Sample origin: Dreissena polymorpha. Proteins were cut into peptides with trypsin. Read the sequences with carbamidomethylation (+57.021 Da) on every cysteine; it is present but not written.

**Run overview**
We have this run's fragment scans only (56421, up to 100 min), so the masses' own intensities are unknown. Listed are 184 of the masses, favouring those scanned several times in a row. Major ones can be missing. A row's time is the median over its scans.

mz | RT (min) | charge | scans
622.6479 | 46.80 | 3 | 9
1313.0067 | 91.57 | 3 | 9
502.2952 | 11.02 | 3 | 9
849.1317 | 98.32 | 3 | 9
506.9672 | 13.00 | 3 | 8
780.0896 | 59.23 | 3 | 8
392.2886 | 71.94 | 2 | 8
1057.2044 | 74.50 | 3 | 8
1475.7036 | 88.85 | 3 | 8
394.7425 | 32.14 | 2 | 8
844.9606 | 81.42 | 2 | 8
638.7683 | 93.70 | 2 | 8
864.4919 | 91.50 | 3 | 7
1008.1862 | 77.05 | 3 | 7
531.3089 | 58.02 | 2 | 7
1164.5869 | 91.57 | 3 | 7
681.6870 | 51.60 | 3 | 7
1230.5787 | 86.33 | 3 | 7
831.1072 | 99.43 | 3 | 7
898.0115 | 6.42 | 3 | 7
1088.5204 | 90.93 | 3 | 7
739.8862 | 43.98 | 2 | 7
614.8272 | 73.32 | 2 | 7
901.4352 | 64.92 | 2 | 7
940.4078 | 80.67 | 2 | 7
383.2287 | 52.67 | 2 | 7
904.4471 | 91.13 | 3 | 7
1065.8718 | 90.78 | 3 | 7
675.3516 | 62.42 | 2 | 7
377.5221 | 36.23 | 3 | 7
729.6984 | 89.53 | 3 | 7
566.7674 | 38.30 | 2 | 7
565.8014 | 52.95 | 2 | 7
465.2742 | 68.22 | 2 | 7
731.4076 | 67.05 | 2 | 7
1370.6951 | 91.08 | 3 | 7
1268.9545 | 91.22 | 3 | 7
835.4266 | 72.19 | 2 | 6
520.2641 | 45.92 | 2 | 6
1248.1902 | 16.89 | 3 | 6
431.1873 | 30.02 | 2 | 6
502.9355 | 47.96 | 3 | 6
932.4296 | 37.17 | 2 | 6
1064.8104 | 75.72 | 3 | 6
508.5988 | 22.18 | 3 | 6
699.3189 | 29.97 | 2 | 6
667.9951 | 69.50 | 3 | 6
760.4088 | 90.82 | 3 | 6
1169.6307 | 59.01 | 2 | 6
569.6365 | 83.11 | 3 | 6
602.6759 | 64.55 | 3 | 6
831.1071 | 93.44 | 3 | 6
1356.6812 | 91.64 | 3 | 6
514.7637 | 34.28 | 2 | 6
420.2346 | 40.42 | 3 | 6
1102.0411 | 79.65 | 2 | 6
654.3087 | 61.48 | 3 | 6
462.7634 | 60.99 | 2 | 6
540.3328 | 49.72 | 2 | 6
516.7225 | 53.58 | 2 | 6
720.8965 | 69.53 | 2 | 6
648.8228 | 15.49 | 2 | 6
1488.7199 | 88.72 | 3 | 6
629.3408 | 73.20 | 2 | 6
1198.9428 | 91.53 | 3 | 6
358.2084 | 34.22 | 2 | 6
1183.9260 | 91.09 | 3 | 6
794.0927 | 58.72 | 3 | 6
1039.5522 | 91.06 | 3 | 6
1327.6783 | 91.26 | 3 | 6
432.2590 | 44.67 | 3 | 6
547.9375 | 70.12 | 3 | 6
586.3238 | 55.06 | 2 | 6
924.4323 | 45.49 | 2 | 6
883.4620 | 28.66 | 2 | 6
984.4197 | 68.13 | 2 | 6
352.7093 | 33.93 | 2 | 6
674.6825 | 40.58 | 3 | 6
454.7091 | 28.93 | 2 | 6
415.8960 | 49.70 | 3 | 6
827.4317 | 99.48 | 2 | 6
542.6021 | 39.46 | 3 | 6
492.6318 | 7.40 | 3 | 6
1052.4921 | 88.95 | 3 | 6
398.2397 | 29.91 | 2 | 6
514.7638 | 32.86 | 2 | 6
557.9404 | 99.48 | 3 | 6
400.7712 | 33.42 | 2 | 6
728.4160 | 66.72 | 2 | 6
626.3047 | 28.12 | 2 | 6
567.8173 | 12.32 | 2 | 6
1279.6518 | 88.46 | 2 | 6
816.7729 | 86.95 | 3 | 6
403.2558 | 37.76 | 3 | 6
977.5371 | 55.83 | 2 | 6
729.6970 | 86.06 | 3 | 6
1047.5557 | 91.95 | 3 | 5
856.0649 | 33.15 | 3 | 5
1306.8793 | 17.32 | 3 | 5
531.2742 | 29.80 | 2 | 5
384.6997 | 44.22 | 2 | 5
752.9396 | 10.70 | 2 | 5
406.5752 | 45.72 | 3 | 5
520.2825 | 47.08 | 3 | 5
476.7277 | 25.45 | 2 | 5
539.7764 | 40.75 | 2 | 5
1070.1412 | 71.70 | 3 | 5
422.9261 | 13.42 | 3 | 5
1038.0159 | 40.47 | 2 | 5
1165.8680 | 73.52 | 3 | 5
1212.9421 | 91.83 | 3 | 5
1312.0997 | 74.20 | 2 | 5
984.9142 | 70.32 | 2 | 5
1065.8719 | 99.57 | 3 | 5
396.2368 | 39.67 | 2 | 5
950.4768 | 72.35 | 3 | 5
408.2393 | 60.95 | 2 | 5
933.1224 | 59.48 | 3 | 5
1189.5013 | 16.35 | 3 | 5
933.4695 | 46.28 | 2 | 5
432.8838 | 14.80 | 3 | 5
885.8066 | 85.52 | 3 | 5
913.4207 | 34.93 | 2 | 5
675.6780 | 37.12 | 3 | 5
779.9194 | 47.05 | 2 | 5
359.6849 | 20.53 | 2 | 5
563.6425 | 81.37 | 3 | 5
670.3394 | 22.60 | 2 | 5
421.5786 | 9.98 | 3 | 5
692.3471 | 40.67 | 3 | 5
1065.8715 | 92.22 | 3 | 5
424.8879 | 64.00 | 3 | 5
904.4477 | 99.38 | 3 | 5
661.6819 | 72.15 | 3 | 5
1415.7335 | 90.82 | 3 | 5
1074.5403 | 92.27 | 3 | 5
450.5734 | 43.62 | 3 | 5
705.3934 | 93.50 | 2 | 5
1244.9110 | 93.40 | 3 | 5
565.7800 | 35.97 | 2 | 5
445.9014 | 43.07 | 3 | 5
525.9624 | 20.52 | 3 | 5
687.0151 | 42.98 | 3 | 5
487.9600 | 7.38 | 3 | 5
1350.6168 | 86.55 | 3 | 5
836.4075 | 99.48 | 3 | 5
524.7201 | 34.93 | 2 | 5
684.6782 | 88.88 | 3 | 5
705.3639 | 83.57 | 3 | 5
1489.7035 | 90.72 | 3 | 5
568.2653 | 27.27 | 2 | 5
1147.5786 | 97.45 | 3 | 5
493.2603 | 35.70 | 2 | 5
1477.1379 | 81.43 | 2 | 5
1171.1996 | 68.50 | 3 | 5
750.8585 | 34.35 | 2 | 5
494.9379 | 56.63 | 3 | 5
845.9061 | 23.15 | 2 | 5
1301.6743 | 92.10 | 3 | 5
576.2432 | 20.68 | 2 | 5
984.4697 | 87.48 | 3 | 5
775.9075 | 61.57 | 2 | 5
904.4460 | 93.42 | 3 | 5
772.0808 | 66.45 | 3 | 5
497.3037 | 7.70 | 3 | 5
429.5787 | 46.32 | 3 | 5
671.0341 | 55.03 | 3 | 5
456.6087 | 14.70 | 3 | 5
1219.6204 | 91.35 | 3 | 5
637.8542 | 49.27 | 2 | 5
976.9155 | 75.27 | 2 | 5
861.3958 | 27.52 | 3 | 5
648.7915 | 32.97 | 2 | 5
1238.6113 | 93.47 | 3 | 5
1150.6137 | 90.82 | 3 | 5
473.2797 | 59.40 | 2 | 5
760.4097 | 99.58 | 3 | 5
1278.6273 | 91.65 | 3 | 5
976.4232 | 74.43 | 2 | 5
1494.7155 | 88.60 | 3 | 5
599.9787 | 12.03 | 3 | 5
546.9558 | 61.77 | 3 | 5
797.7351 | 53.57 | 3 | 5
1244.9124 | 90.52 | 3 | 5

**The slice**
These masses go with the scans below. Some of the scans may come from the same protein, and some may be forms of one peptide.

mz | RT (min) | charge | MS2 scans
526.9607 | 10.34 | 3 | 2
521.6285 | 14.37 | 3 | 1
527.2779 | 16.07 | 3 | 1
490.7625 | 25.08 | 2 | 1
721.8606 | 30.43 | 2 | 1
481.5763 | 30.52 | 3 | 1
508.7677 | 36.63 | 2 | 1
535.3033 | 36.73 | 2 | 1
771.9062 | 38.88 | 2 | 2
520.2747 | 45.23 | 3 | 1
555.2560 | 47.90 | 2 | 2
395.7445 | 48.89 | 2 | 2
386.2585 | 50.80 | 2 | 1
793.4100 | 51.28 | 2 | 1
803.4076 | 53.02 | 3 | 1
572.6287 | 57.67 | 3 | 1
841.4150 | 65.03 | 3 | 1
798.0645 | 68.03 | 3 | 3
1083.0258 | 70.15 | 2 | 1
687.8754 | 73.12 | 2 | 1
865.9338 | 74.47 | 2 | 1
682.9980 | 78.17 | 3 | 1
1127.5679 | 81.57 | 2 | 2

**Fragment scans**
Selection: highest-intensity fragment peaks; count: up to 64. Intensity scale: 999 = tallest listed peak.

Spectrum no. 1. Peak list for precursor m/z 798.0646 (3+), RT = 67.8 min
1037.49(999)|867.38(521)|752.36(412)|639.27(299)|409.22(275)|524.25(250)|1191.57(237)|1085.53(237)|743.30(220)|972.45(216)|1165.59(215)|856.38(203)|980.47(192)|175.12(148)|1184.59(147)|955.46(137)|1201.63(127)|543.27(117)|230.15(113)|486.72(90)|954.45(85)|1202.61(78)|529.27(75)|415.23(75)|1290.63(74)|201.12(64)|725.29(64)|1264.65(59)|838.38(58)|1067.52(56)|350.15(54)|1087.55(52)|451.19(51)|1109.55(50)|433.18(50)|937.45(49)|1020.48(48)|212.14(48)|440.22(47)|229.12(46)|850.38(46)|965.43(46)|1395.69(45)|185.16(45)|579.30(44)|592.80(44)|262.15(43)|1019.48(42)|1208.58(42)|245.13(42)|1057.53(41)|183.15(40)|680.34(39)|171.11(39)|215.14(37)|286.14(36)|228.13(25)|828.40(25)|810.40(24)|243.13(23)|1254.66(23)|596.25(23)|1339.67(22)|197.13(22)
ID: no peptide assigned

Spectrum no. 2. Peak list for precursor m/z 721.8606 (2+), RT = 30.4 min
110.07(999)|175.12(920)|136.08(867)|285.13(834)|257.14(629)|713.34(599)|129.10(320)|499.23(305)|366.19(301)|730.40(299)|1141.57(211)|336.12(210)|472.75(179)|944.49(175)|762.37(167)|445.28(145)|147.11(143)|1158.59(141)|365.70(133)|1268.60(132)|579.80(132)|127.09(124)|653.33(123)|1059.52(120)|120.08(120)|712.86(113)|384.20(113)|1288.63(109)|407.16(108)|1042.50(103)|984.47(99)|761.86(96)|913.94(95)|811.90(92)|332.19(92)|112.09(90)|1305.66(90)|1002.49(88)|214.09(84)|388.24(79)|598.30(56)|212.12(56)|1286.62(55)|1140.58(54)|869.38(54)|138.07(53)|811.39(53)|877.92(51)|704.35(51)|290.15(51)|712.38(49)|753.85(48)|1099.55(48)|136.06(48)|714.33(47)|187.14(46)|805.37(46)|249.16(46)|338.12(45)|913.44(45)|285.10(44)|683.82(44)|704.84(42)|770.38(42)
ID: HFVDVDVNEGRR
Assignment confidence: high, 99%
Protein: Uncharacterized protein (DPMN_130614, A0A9D4HBB2)
Labelled peaks:
immonium H 110.07
y1 175.12
b2 285.13
a2 257.14
prec-NH3 2+ 713.34
b4 499.23
b3-H2O 366.19
y6 730.40
y10-NH3 1141.57
y8 2+ 472.75
y8 944.49
y10 1158.59
y6 2+ 365.70
b11 1268.60
y10 2+ 579.80
y11 2+ 653.33
y9 1059.52
immonium F 120.08
prec-H2O 2+ 712.86
b3 384.20
y11-NH3 1288.63
y9-NH3 1042.50
immonium R-NH3 112.09
y11 1305.66
y3 388.24
b5 598.30
y10-H2O 1140.58
y6-H2O 712.38

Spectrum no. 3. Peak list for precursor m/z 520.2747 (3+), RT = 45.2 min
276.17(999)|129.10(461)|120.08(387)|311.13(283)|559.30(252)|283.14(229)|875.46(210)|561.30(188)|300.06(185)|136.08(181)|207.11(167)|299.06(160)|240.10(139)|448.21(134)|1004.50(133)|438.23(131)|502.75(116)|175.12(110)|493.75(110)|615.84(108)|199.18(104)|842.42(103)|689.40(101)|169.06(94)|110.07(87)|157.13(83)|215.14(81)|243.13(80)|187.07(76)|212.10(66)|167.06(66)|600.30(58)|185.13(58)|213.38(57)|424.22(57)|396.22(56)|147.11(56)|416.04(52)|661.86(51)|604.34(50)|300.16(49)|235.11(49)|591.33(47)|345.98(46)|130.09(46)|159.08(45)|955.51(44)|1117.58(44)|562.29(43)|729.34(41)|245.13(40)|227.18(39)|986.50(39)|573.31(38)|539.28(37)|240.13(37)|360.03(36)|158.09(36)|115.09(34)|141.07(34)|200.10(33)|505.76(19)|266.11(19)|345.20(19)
ID: EGAALLEGEKLGDTR
Assignment confidence: high, 99%
Protein: Uncharacterized protein (DPMN_130614, A0A9D4HBB2)
Labelled peaks:
y2 276.17
b4-H2O 311.13
y10 2+ 559.30
y8 875.46
y5 561.30
b3-H2O 240.10
y4 448.21
y9 1004.50
y8 2+ 438.23
y9 2+ 502.75
y1 175.12
y9-H2O 2+ 493.75
y11 2+ 615.84
internal LL-CO 199.18
y6 689.40
b2-H2O 169.06
internal AL-CO 157.13
internal LE-CO 215.14
internal LE 243.13
b2 187.07
internal AL 185.13
b5-H2O 424.22
internal LEG 300.16
a2 159.08
y10 1117.58
internal LL 227.18
y9-H2O 986.50
y1-NH3 158.09
internal GAA 200.10
y6 2+ 345.20

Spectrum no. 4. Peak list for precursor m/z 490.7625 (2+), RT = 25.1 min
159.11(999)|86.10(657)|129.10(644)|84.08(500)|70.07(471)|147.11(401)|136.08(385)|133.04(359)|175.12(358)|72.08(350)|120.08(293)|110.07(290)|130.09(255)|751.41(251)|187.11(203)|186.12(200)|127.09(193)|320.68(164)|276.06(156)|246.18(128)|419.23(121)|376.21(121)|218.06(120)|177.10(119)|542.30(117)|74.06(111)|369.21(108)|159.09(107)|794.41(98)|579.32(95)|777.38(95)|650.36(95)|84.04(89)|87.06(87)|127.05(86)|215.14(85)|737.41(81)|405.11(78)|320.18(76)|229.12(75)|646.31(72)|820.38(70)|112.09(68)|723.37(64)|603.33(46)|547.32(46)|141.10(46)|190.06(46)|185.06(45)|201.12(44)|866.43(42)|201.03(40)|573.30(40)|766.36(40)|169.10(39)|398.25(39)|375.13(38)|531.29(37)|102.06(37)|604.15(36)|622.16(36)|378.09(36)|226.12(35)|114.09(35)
ID: SVGFK(+43.01)SNAK
Assignment confidence: very low, 35%
Protein: Uncharacterized protein (DPMN_115292, A0A9D4KM63), if the peptide is right
Labelled peaks:
a2 159.11
y1-H2O 129.10
immonium K-NH3 84.08
y1 147.11
immonium V 72.08
immonium F 120.08
y1-NH3 130.09
b2 187.11
y4 419.23
y7 794.41
y7-NH3 777.38
immonium N 87.06
y2-NH3 201.12
y5-NH3 573.30
b2-H2O 169.10
b3-H2O 226.12

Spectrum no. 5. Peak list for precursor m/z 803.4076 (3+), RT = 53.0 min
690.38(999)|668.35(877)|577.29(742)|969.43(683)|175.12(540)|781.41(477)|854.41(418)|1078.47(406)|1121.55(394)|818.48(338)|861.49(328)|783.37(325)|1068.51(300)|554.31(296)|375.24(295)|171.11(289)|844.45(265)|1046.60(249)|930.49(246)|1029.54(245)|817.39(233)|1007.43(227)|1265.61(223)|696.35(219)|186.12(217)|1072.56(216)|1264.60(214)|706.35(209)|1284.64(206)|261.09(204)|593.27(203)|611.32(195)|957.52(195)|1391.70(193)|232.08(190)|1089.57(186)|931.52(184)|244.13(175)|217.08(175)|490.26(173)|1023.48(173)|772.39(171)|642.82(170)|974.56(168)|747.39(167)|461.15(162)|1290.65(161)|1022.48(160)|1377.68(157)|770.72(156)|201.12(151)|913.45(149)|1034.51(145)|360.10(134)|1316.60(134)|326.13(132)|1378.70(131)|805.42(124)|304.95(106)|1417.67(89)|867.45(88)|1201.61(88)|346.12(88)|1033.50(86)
ID: ACGGSIQTSVGNLKNNVLGTCQK isolated at M+2
Assignment confidence: low, 60%
Alternative assignments: ACGGSIQTSVGN(+0.98)LKNNVLGTCQK isolated at M+1 (very low, 20%)
Protein: T-complex protein 1 subunit eta (DPMN_098689, A0A9D4R5W8), if the peptide is right
Labelled peaks (best match):
b22-H2O 2+ 1121.55
y6 706.35
y5 593.27
b2 232.08
y9 M+1 1034.51
y7 805.42
b4 346.12
y9 1033.50

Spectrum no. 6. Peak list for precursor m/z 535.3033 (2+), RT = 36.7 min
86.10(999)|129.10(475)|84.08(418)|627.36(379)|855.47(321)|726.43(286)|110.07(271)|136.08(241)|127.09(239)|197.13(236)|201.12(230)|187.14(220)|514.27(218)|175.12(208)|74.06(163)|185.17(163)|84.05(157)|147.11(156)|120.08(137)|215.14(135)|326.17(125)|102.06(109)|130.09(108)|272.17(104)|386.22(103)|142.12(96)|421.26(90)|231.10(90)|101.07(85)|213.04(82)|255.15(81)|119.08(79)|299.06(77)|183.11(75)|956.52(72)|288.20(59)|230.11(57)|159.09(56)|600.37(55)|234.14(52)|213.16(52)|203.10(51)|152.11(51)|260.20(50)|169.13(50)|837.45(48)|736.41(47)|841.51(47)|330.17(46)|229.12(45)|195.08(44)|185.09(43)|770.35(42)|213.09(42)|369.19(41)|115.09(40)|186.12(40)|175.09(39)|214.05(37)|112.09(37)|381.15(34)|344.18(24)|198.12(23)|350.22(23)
ID: LTEVLQNPR
Assignment confidence: high, 99%
Protein: coproporphyrinogen oxidase (DPMN_054179, A0A9D4CPU4)
Labelled peaks:
immonium L/I 86.10
y5 627.36
y7 855.47
y6 726.43
b2-H2O 197.13
internal EV-CO 201.12
a2 187.14
y4 514.27
y1 175.12
immonium T 74.06
internal VL-CO 185.17
immonium E-H2O 84.05
b2 215.14
b3-H2O 326.17
immonium E 102.06
y2 272.17
y3 386.22
internal TE 231.10
immonium Q 101.07
y2-NH3 255.15
y8 956.52
internal VL 213.16
internal TE-CO 203.10
internal TEV 330.17
internal EV 229.12
internal TE-H2O 213.09
y3-NH3 369.19
immonium R-NH3 112.09
b3 344.18

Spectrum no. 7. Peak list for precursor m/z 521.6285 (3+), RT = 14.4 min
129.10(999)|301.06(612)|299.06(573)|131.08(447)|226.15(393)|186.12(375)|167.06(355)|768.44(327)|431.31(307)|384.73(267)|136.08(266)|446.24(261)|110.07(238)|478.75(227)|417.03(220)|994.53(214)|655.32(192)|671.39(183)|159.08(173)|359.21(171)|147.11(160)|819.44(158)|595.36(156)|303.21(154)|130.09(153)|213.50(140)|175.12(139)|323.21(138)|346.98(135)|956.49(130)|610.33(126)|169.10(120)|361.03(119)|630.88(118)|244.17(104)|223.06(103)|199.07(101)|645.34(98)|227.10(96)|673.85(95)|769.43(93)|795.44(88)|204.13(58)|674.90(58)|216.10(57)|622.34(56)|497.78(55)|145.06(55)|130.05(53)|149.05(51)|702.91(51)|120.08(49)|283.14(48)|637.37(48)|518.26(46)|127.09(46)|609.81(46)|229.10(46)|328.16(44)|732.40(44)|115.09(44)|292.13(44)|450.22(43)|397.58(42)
ID: SAGKPKPEPPKPAMK
Assignment confidence: high, 99%
Protein: Uncharacterized protein (DPMN_130614, A0A9D4HBB2)
Labelled peaks:
y1-H2O 129.10
a2 131.08
y7 768.44
y7 2+ 384.73
y4 446.24
y6 671.39
b2 159.08
y1 147.11
y1-NH3 130.09
internal PKP 323.21
b8 795.44
b3 216.10
internal PPKPAM 622.34
y9 2+ 497.78

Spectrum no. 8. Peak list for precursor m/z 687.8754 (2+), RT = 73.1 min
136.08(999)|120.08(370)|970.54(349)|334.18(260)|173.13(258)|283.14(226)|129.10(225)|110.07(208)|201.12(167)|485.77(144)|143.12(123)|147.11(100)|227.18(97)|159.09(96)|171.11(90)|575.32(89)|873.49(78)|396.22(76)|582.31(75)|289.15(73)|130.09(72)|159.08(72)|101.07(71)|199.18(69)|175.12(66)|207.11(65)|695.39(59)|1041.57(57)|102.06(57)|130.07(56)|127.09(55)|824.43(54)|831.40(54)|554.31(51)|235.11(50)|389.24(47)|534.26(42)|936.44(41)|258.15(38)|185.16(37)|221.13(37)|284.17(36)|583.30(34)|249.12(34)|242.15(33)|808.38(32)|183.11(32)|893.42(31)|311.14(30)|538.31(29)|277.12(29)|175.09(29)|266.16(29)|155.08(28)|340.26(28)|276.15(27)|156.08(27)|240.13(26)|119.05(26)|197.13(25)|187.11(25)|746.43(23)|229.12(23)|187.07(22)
ID: GLYAPGQLWLEK
Assignment confidence: high, 99%
Protein: Signal peptidase complex catalytic subunit SEC11 (DPMN_089316, A0A9D4QXB6)
Labelled peaks:
immonium Y 136.08
y8 970.54
b3 334.18
internal PGQ 283.14
y1-H2O 129.10
y8 2+ 485.77
a2 143.12
y1 147.11
immonium W 159.09
b2 171.11
y4 575.32
y7 873.49
internal PGQL 396.22
internal PGQLW 582.31
y1-NH3 130.09
immonium Q 101.07
internal YA-CO 207.11
internal PGQLWL 695.39
y9 1041.57
immonium E 102.06
internal PG-CO 127.09
internal YA 235.11
y3 389.24
y2-H2O 258.15
internal QL 242.15
internal PG 155.08
y2 276.15

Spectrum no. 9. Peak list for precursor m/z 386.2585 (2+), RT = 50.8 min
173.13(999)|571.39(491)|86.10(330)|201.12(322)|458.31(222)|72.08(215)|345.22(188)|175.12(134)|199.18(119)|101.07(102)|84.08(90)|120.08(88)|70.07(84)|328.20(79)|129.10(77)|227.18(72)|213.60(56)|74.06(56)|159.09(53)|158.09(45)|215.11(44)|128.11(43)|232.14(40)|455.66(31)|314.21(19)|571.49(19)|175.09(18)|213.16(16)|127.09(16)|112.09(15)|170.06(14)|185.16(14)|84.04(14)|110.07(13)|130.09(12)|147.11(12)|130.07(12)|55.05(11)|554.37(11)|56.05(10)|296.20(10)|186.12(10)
ID: TVLILGR
Assignment confidence: fairly high, 95%
Protein: Uncharacterized protein (DPMN_041224, A0A9D4CWU0)
Labelled peaks:
a2 173.13
y5 571.39
immonium L/I 86.10
b2 201.12
y4 458.31
immonium V 72.08
y3 345.22
y1 175.12
internal LI-CO 199.18
y3-NH3 328.20
internal LI 227.18
a1 74.06
y1-NH3 158.09
y2-NH3 215.11
y2 232.14
b3 314.21
internal VL 213.16
immonium R-NH3 112.09
internal VL-CO 185.16
y5-NH3 554.37
b3-H2O 296.20

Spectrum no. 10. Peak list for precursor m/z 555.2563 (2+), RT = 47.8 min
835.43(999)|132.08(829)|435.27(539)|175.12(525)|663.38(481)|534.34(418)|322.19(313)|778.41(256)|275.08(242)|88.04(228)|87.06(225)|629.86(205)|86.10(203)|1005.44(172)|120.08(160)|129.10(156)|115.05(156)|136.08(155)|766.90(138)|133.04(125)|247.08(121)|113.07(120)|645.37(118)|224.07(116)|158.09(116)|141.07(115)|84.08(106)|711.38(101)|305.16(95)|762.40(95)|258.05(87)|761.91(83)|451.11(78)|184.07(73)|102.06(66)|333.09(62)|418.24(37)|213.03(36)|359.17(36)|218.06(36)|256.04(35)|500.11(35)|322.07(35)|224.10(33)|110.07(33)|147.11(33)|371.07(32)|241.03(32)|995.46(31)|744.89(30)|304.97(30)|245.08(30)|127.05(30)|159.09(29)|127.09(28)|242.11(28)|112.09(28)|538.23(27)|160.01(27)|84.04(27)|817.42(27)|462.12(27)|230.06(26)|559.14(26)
ID: no peptide assigned

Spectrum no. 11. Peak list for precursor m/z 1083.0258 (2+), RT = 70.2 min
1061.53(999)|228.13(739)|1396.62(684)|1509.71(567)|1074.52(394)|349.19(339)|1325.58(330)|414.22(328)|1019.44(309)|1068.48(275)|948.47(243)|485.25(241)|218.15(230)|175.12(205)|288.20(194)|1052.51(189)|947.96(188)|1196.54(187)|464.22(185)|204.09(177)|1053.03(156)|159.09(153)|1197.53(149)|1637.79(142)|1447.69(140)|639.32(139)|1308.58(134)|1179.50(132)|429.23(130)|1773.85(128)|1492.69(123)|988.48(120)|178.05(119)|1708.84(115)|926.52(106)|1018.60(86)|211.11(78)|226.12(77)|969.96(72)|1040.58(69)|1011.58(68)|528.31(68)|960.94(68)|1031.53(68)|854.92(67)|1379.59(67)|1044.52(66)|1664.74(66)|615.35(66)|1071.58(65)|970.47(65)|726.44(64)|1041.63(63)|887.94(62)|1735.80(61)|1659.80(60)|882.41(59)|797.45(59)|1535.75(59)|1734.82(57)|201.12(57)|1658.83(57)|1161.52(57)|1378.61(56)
ID: unidentified

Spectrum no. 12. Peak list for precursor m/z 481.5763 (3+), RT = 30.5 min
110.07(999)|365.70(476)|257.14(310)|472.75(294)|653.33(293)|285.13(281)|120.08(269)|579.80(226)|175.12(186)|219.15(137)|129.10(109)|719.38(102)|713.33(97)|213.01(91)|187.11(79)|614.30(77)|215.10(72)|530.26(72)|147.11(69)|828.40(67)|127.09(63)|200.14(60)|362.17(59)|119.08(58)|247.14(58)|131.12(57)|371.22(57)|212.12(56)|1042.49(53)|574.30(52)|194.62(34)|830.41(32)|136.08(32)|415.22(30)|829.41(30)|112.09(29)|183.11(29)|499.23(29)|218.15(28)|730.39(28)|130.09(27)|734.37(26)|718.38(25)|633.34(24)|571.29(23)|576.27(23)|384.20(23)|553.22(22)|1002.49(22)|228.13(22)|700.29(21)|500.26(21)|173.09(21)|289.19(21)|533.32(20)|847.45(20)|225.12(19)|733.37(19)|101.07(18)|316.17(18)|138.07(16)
The same neutral mass as scan 2, at another charge and at about the same time. Shared peaks include that scan's b3, b4, y1, y6, y6 2+, y8 2+, y10 2+ and y11 2+.
ID: HFVDVDVNEGRR
Assignment confidence: high, 99%
Protein: Uncharacterized protein (DPMN_130614, A0A9D4HBB2)
Labelled peaks:
immonium H 110.07
y6 2+ 365.70
a2 257.14
y8 2+ 472.75
y11 2+ 653.33
b2 285.13
immonium F 120.08
y10 2+ 579.80
y1 175.12
internal FV-CO 219.15
b6 713.33
internal VD-CO 187.11
y5-NH3 614.30
internal VD 215.10
y9 2+ 530.26
y7-NH3 828.40
internal FVD 362.17
internal FV 247.14
y3-NH3 371.22
y9-NH3 1042.49
y3 2+ 194.62
immonium R-NH3 112.09
b4 499.23
y6 730.39
b3 384.20
y4-NH3 500.26
y5 2+ 316.17

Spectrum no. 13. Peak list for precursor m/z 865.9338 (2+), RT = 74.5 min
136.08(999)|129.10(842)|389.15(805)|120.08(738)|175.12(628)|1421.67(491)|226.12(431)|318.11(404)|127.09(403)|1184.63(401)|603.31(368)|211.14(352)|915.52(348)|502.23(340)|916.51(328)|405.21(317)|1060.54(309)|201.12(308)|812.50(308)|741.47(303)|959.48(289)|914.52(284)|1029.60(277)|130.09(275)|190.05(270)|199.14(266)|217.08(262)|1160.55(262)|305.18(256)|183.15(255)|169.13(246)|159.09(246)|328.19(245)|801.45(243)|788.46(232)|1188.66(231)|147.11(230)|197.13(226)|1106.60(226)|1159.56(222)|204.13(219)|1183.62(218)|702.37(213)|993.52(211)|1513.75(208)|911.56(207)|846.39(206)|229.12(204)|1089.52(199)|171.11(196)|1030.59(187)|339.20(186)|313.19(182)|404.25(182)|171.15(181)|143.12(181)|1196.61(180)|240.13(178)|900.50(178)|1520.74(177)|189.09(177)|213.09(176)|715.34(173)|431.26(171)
ID: no confident match

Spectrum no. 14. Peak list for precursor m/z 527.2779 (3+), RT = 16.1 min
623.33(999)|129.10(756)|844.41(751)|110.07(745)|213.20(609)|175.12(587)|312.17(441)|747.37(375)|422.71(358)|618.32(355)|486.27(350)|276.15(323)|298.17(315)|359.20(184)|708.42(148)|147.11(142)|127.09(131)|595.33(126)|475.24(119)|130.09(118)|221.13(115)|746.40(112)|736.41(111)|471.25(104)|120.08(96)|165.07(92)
ID: TRVEHLPEADREK
Assignment confidence: high, 99%
Protein: Ankyrin repeat domain-containing protein (DPMN_010266, A0A9D4N2V2)
Labelled peaks:
b5 623.33
y1-H2O 129.10
y7 844.41
immonium H 110.07
b5 2+ 312.17
y6 747.37
y7 2+ 422.71
y5 618.32
b4 486.27
y2 276.15
a6 708.42
y1 147.11
a5 595.33
y1-NH3 130.09
b6 736.41

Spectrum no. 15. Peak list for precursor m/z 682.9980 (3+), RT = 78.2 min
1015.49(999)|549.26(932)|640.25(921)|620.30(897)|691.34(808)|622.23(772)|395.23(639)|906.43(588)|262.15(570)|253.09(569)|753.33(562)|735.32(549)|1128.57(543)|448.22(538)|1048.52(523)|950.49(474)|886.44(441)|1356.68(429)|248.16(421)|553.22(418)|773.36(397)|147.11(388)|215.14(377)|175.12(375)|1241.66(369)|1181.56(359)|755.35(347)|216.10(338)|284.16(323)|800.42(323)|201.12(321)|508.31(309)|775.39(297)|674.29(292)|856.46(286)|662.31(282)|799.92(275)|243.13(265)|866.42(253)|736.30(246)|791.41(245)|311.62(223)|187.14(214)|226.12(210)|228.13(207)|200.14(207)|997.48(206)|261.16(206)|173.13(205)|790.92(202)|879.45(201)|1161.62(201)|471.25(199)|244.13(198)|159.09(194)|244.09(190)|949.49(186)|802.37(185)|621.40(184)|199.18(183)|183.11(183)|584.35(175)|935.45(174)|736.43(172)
ID: HDWNSLLSDNEDLLFTK
Assignment confidence: high, 99%
Protein: Uncharacterized protein (DPMN_041224, A0A9D4CWU0)
Labelled peaks:
b5 640.25
b5-H2O 622.23
y3 395.23
b2 253.09
b6 753.33
b6-H2O 735.32
y2 248.16
b4 553.22
y1 147.11
y10 1181.56
y4 508.31
b7 866.42
b5-H2O 2+ 311.62
immonium W 159.09
y5 621.40
y6 736.43

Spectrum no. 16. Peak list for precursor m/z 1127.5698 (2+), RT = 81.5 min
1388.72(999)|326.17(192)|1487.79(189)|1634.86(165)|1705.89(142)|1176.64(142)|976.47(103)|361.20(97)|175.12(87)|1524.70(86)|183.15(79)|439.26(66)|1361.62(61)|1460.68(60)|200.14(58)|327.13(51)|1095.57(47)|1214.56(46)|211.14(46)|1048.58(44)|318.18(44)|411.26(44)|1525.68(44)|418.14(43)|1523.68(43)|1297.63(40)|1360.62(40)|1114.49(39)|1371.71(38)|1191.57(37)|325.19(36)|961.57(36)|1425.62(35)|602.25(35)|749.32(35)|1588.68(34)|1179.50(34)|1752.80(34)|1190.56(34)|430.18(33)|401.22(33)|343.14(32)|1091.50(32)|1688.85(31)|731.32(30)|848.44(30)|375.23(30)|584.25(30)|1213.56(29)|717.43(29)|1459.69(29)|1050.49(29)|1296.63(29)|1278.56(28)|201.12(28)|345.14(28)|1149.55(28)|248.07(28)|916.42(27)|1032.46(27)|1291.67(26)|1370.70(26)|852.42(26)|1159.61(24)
ID: TSCSIAFVPDQSLMTQLSLR
Assignment confidence: high, 99%
Protein: CUB domain-containing protein (DPMN_156724, A0A9D4FRR0)
Labelled peaks:
y12 1388.72
y13 1487.79
y14 1634.86
y15 1705.89
y10 1176.64
y1 175.12
y9 1048.58
internal AFV 318.18
b4-H2O 418.14
b7-H2O 749.32
y15-NH3 1688.85
y3 375.23
y6 717.43
internal SI 201.12
internal SC 248.07
y11 1291.67
y12-H2O 1370.70
y10-NH3 1159.61

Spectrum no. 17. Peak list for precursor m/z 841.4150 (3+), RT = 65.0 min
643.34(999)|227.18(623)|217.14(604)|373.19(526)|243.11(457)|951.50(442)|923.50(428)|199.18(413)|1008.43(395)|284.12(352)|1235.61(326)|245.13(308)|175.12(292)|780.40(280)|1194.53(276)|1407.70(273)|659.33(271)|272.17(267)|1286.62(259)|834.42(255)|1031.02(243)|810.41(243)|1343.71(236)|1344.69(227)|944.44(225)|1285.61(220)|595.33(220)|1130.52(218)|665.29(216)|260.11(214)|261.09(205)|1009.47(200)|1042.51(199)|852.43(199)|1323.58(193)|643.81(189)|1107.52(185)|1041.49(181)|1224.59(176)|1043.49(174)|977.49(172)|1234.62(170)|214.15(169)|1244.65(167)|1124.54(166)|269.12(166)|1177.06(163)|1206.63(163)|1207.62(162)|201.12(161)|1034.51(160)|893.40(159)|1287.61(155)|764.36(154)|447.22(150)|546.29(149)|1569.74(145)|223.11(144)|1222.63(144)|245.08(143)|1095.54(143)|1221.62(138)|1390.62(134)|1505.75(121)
ID: GNAAFETATHIYGSTNLIHM(+15.99)ISR isolated at M+2
Assignment confidence: low, 55%
Protein: Uncharacterized protein (DPMN_041224, A0A9D4CWU0), if the peptide is right
Labelled peaks:
b3 243.11
y1 175.12
y12 1407.70
y5 659.33
y12-CH4SO 1343.71
y5-CH4SO 595.33
y11 1244.65

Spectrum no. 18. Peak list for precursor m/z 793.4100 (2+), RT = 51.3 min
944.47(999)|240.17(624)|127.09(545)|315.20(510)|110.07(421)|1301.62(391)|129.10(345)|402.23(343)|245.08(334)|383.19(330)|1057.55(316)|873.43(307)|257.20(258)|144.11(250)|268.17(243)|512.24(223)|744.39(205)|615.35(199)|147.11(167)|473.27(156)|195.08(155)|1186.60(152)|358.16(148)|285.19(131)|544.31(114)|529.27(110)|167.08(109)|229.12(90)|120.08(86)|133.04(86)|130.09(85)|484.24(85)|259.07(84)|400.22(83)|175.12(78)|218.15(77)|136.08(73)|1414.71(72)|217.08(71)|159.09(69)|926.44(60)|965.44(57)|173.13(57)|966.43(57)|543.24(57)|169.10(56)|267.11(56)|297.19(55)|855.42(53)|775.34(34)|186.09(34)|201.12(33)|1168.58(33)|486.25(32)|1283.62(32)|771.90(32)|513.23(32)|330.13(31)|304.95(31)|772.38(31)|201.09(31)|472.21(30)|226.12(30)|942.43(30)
ID: K(+43.01)LDEIAEEAAASPAK
Assignment confidence: fairly high, 90%
Protein: Uncharacterized protein (DPMN_130614, A0A9D4HBB2)
Labelled peaks:
y10 944.47
y3 315.20
y13 1301.62
y1-H2O 129.10
y4 402.23
internal DE 245.08
b3-NH3 383.19
y11 1057.55
y9 873.43
a2 257.20
a1 144.11
b2-NH3 268.17
b4-NH3 512.24
y8 744.39
y7 615.35
y1 147.11
y5 473.27
y12 1186.60
internal LDE 358.16
b2 285.19
y6 544.31
b4 529.27
internal LD 229.12
y1-NH3 130.09
b3 400.22
y2 218.15
y14 1414.71
internal DE-CO 217.08
internal PA 169.10
y3-H2O 297.19
y9-H2O 855.42
y2-NH3 201.12
y12-H2O 1168.58
y13-H2O 1283.62
internal AEE 330.13
internal AE 201.09

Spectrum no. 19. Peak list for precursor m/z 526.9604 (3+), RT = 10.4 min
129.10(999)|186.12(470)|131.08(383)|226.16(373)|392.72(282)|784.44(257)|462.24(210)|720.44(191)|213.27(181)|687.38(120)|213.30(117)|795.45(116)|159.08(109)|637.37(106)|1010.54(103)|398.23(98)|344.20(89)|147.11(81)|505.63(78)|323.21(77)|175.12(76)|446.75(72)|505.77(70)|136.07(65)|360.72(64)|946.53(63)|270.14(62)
Compared with scan 7, this peptide measures about 16.00 Da heavier. Shared peaks include that scan's b2, b8 and y1. Shifted by that mass, divided by the ion's charge: scan 7's y4 to 462.24, y6 to 687.38, y7 to 784.44, y7 2+ to 392.72, y9 2+ to 505.77.
ID: SAGKPKPEPPKPAM(+15.99)K
Assignment confidence: high, 99%
Protein: Uncharacterized protein (DPMN_130614, A0A9D4HBB2)
Labelled peaks:
y1-H2O 129.10
a2 131.08
y7 2+ 392.72
y7 784.44
y4 462.24
y7-CH4SO 720.44
y6 687.38
b8 795.45
b2 159.08
y9 1010.54
b4 344.20
y1 147.11
prec-CH4SO 3+ 505.63
internal PKP 323.21
b9 2+ 446.75
y9 2+ 505.77
y7-CH4SO 2+ 360.72

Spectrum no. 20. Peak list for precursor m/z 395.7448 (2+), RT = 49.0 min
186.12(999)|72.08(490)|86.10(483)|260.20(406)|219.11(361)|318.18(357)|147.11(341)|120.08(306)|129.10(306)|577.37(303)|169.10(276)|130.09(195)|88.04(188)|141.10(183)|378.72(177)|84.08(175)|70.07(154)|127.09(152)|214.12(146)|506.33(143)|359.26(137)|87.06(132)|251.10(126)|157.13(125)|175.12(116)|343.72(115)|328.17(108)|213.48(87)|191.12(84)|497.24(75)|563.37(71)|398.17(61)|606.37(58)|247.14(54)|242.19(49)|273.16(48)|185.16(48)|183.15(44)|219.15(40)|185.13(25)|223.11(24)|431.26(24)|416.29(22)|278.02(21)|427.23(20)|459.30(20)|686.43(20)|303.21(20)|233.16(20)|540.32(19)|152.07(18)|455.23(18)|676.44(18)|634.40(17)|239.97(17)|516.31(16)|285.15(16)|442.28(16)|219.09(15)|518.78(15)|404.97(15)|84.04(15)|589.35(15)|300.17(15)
ID: NVAFVIK
Assignment confidence: low, 50%
Alternative assignments: NVAFVLK (low, 50%)
Protein: CS domain-containing protein (DPMN_059632, A0A9D4HGT2)
Labelled peaks (best match):
a2 186.12
immonium V 72.08
immonium L/I 86.10
y2 260.20
internal AF 219.11
internal VAF 318.18
y1 147.11
immonium F 120.08
y1-H2O 129.10
y5 577.37
y1-NH3 130.09
immonium K-NH3 84.08
b2 214.12
y4 506.33
y3 359.26
a1 87.06
internal AF-CO 191.12
internal FV 247.14
y2-H2O 242.19
internal FV-CO 219.15
internal AFVI 431.26
y6 676.44
b3 285.15

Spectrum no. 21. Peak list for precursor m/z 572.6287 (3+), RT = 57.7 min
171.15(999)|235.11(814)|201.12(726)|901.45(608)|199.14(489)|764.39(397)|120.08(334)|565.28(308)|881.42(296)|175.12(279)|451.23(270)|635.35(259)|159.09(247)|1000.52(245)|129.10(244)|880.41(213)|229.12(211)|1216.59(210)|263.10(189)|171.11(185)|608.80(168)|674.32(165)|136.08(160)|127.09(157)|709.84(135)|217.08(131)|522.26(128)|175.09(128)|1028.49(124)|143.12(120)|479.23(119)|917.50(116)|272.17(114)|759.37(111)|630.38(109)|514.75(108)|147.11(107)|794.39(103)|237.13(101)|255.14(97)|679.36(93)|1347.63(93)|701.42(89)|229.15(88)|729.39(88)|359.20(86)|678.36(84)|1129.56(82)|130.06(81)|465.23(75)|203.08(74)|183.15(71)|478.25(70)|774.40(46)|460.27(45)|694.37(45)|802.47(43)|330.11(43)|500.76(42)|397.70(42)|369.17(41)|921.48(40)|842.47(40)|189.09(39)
ID: VVVAMSEVHELYSPR
Assignment confidence: high, 99%
Protein: Uncharacterized protein (DPMN_115292, A0A9D4KM63)
Labelled peaks:
a2 171.15
internal EV-CO 201.12
y7 901.45
b2 199.14
y6 764.39
y9 2+ 565.28
y1 175.12
y7 2+ 451.23
y5 635.35
y8 1000.52
internal EV 229.12
y10 1216.59
internal VA 171.11
y10 2+ 608.80
y11 2+ 674.32
immonium Y 136.08
y12 2+ 709.84
internal SE 217.08
y4 522.26
internal AM-CO 175.09
internal VA-CO 143.12
y2 272.17
y13 2+ 759.37
internal VH 237.13
y2-NH3 255.14
y11 1347.63
y3 359.20
y9 1129.56
internal AM 203.08
y8 2+ 500.76
internal SE-CO 189.09

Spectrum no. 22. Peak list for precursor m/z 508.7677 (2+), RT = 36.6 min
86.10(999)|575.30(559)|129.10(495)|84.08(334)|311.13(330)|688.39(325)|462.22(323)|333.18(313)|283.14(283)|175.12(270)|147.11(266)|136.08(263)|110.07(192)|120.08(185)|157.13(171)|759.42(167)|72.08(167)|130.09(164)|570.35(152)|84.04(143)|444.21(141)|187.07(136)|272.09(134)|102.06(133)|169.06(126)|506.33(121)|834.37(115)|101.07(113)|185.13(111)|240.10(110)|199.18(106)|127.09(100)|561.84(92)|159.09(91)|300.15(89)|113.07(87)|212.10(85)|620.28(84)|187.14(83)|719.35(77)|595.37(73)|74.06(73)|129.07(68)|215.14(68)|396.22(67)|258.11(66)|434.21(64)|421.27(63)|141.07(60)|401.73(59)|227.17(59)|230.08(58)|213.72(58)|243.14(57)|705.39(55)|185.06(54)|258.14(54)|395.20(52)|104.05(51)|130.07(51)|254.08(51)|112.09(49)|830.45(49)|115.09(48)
Relative to scan 3, the neutral mass is about 542.28 Da lighter. Recurring here: that scan's b2. Shifted by that mass: that scan's y6 to 147.11 (y1 here), y8 to 333.18 (y3 here), y9 to 462.22 (y4 here), y10 to 575.30 (y5 here).
ID: EGAALLEGEK
Assignment confidence: high, 99%
Protein: Uncharacterized protein (DPMN_130614, A0A9D4HBB2)
Labelled peaks:
immonium L/I 86.10
y5 575.30
y1-H2O 129.10
immonium K-NH3 84.08
b4-H2O 311.13
y6 688.39
y4 462.22
y3 333.18
y1 147.11
internal AL-CO 157.13
y7 759.42
y1-NH3 130.09
immonium E-H2O 84.04
y4-H2O 444.21
b2 187.07
a1 102.06
b2-H2O 169.06
internal GA-CO 101.07
internal AL 185.13
b3-H2O 240.10
internal LL-CO 199.18
internal LEG 300.15
internal GA 129.07
internal LE-CO 215.14
b3 258.11
internal LL 227.17
internal LE 243.14
y2-H2O 258.14

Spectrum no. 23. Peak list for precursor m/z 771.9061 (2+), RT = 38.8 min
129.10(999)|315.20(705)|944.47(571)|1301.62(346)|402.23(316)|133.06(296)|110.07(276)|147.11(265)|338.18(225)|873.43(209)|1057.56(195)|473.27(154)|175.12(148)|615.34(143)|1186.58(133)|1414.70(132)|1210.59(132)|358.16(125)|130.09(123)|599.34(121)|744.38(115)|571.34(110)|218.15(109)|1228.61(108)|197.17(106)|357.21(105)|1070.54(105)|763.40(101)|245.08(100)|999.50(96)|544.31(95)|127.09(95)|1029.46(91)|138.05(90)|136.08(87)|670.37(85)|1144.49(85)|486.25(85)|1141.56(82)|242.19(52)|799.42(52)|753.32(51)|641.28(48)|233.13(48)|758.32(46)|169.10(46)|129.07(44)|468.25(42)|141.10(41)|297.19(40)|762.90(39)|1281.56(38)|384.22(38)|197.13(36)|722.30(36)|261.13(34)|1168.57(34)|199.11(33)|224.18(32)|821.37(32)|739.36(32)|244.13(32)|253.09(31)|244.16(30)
Relative to scan 18, the neutral mass is about 43.01 Da lighter. Recurring here: that scan's y7, y8, y9, y10, y11, y12, y13 and y14. Moved by the same mass: that scan's b2 to 242.19, b3 to 357.21, b4 to 486.25.
ID: KLDEIAEEAAASPAK
Assignment confidence: high, 99%
Protein: Uncharacterized protein (DPMN_130614, A0A9D4HBB2)
Labelled peaks:
y1-H2O 129.10
y3 315.20
y10 944.47
y13 1301.62
y4 402.23
y1 147.11
y9 873.43
y11 1057.56
y5 473.27
y7 615.34
y12 1186.58
y14 1414.70
b12-H2O 1210.59
internal LDE 358.16
y1-NH3 130.09
b5 599.34
y8 744.38
a5 571.34
y2 218.15
b12 1228.61
b3 357.21
b10 1070.54
prec-NH3 2+ 763.40
internal DE 245.08
b9 999.50
y6 544.31
b6 670.37
b4 486.25
b11 1141.56
b2 242.19
b7 799.42
internal PA 169.10
b4-H2O 468.25
internal PA-CO 141.10
y3-H2O 297.19
prec-H2O 2+ 762.90
y4-H2O 384.22
y12-H2O 1168.57
b2-H2O 224.18

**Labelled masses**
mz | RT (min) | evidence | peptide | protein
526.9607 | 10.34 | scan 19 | SAGKPKPEPPKPAM(+15.99)K | Uncharacterized protein (A0A9D4HBB2)
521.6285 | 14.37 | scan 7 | SAGKPKPEPPKPAMK | Uncharacterized protein (A0A9D4HBB2)
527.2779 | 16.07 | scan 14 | TRVEHLPEADREK | Ankyrin repeat domain-containing protein (A0A9D4N2V2)
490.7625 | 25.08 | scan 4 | SVGFK(+43.01)SNAK (only a guess) | Uncharacterized protein (A0A9D4KM63), if the peptide is right
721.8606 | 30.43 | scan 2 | HFVDVDVNEGRR | Uncharacterized protein (A0A9D4HBB2)
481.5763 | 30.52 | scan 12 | HFVDVDVNEGRR | Uncharacterized protein (A0A9D4HBB2)
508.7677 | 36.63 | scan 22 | EGAALLEGEK | Uncharacterized protein (A0A9D4HBB2)
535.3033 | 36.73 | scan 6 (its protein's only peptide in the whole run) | LTEVLQNPR | coproporphyrinogen oxidase (A0A9D4CPU4) (rests on one peptide)
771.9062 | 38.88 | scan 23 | KLDEIAEEAAASPAK | Uncharacterized protein (A0A9D4HBB2)
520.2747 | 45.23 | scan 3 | EGAALLEGEKLGDTR | Uncharacterized protein (A0A9D4HBB2)
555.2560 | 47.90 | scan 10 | unassigned | -
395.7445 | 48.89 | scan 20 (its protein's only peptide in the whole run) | NVAFVIK (I or L uncertain) | CS domain-containing protein (A0A9D4HGT2) (rests on one peptide)
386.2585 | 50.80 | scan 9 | TVLILGR | Uncharacterized protein (A0A9D4CWU0)
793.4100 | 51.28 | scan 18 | K(+43.01)LDEIAEEAAASPAK | Uncharacterized protein (A0A9D4HBB2)
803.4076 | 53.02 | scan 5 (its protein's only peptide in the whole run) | ACGGSIQTSVGNLKNNVLGTCQK isolated at M+2 (uncertain) | T-complex protein 1 subunit eta (A0A9D4R5W8), if the peptide is right (rests on one peptide)
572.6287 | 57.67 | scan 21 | VVVAMSEVHELYSPR | Uncharacterized protein (A0A9D4KM63)
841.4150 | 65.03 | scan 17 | GNAAFETATHIYGSTNLIHM(+15.99)ISR isolated at M+2 (uncertain) | Uncharacterized protein (A0A9D4CWU0), if the peptide is right
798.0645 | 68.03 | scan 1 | unassigned | -
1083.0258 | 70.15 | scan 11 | unassigned | -
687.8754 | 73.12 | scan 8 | GLYAPGQLWLEK | Signal peptidase complex catalytic subunit SEC11 (A0A9D4QXB6)
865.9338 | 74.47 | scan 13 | unassigned | -
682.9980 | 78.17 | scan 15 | HDWNSLLSDNEDLLFTK | Uncharacterized protein (A0A9D4CWU0)
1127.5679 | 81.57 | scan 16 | TSCSIAFVPDQSLMTQLSLR | CUB domain-containing protein (A0A9D4FRR0)

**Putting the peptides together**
- Scans 2, 3, 7, 12, 18, 19, 22 and 23: 5 peptides of Uncharacterized protein (DPMN_130614, A0A9D4HBB2). These scans cover residues 60-74, 90-104, 131-142 and 145-159 of its 208 residues.
- Scans 9 and 15: 2 peptides of Uncharacterized protein (DPMN_041224, A0A9D4CWU0). These scans cover residues 88-104 and 206-212 of its 250 residues. Scan 17 may belong here too.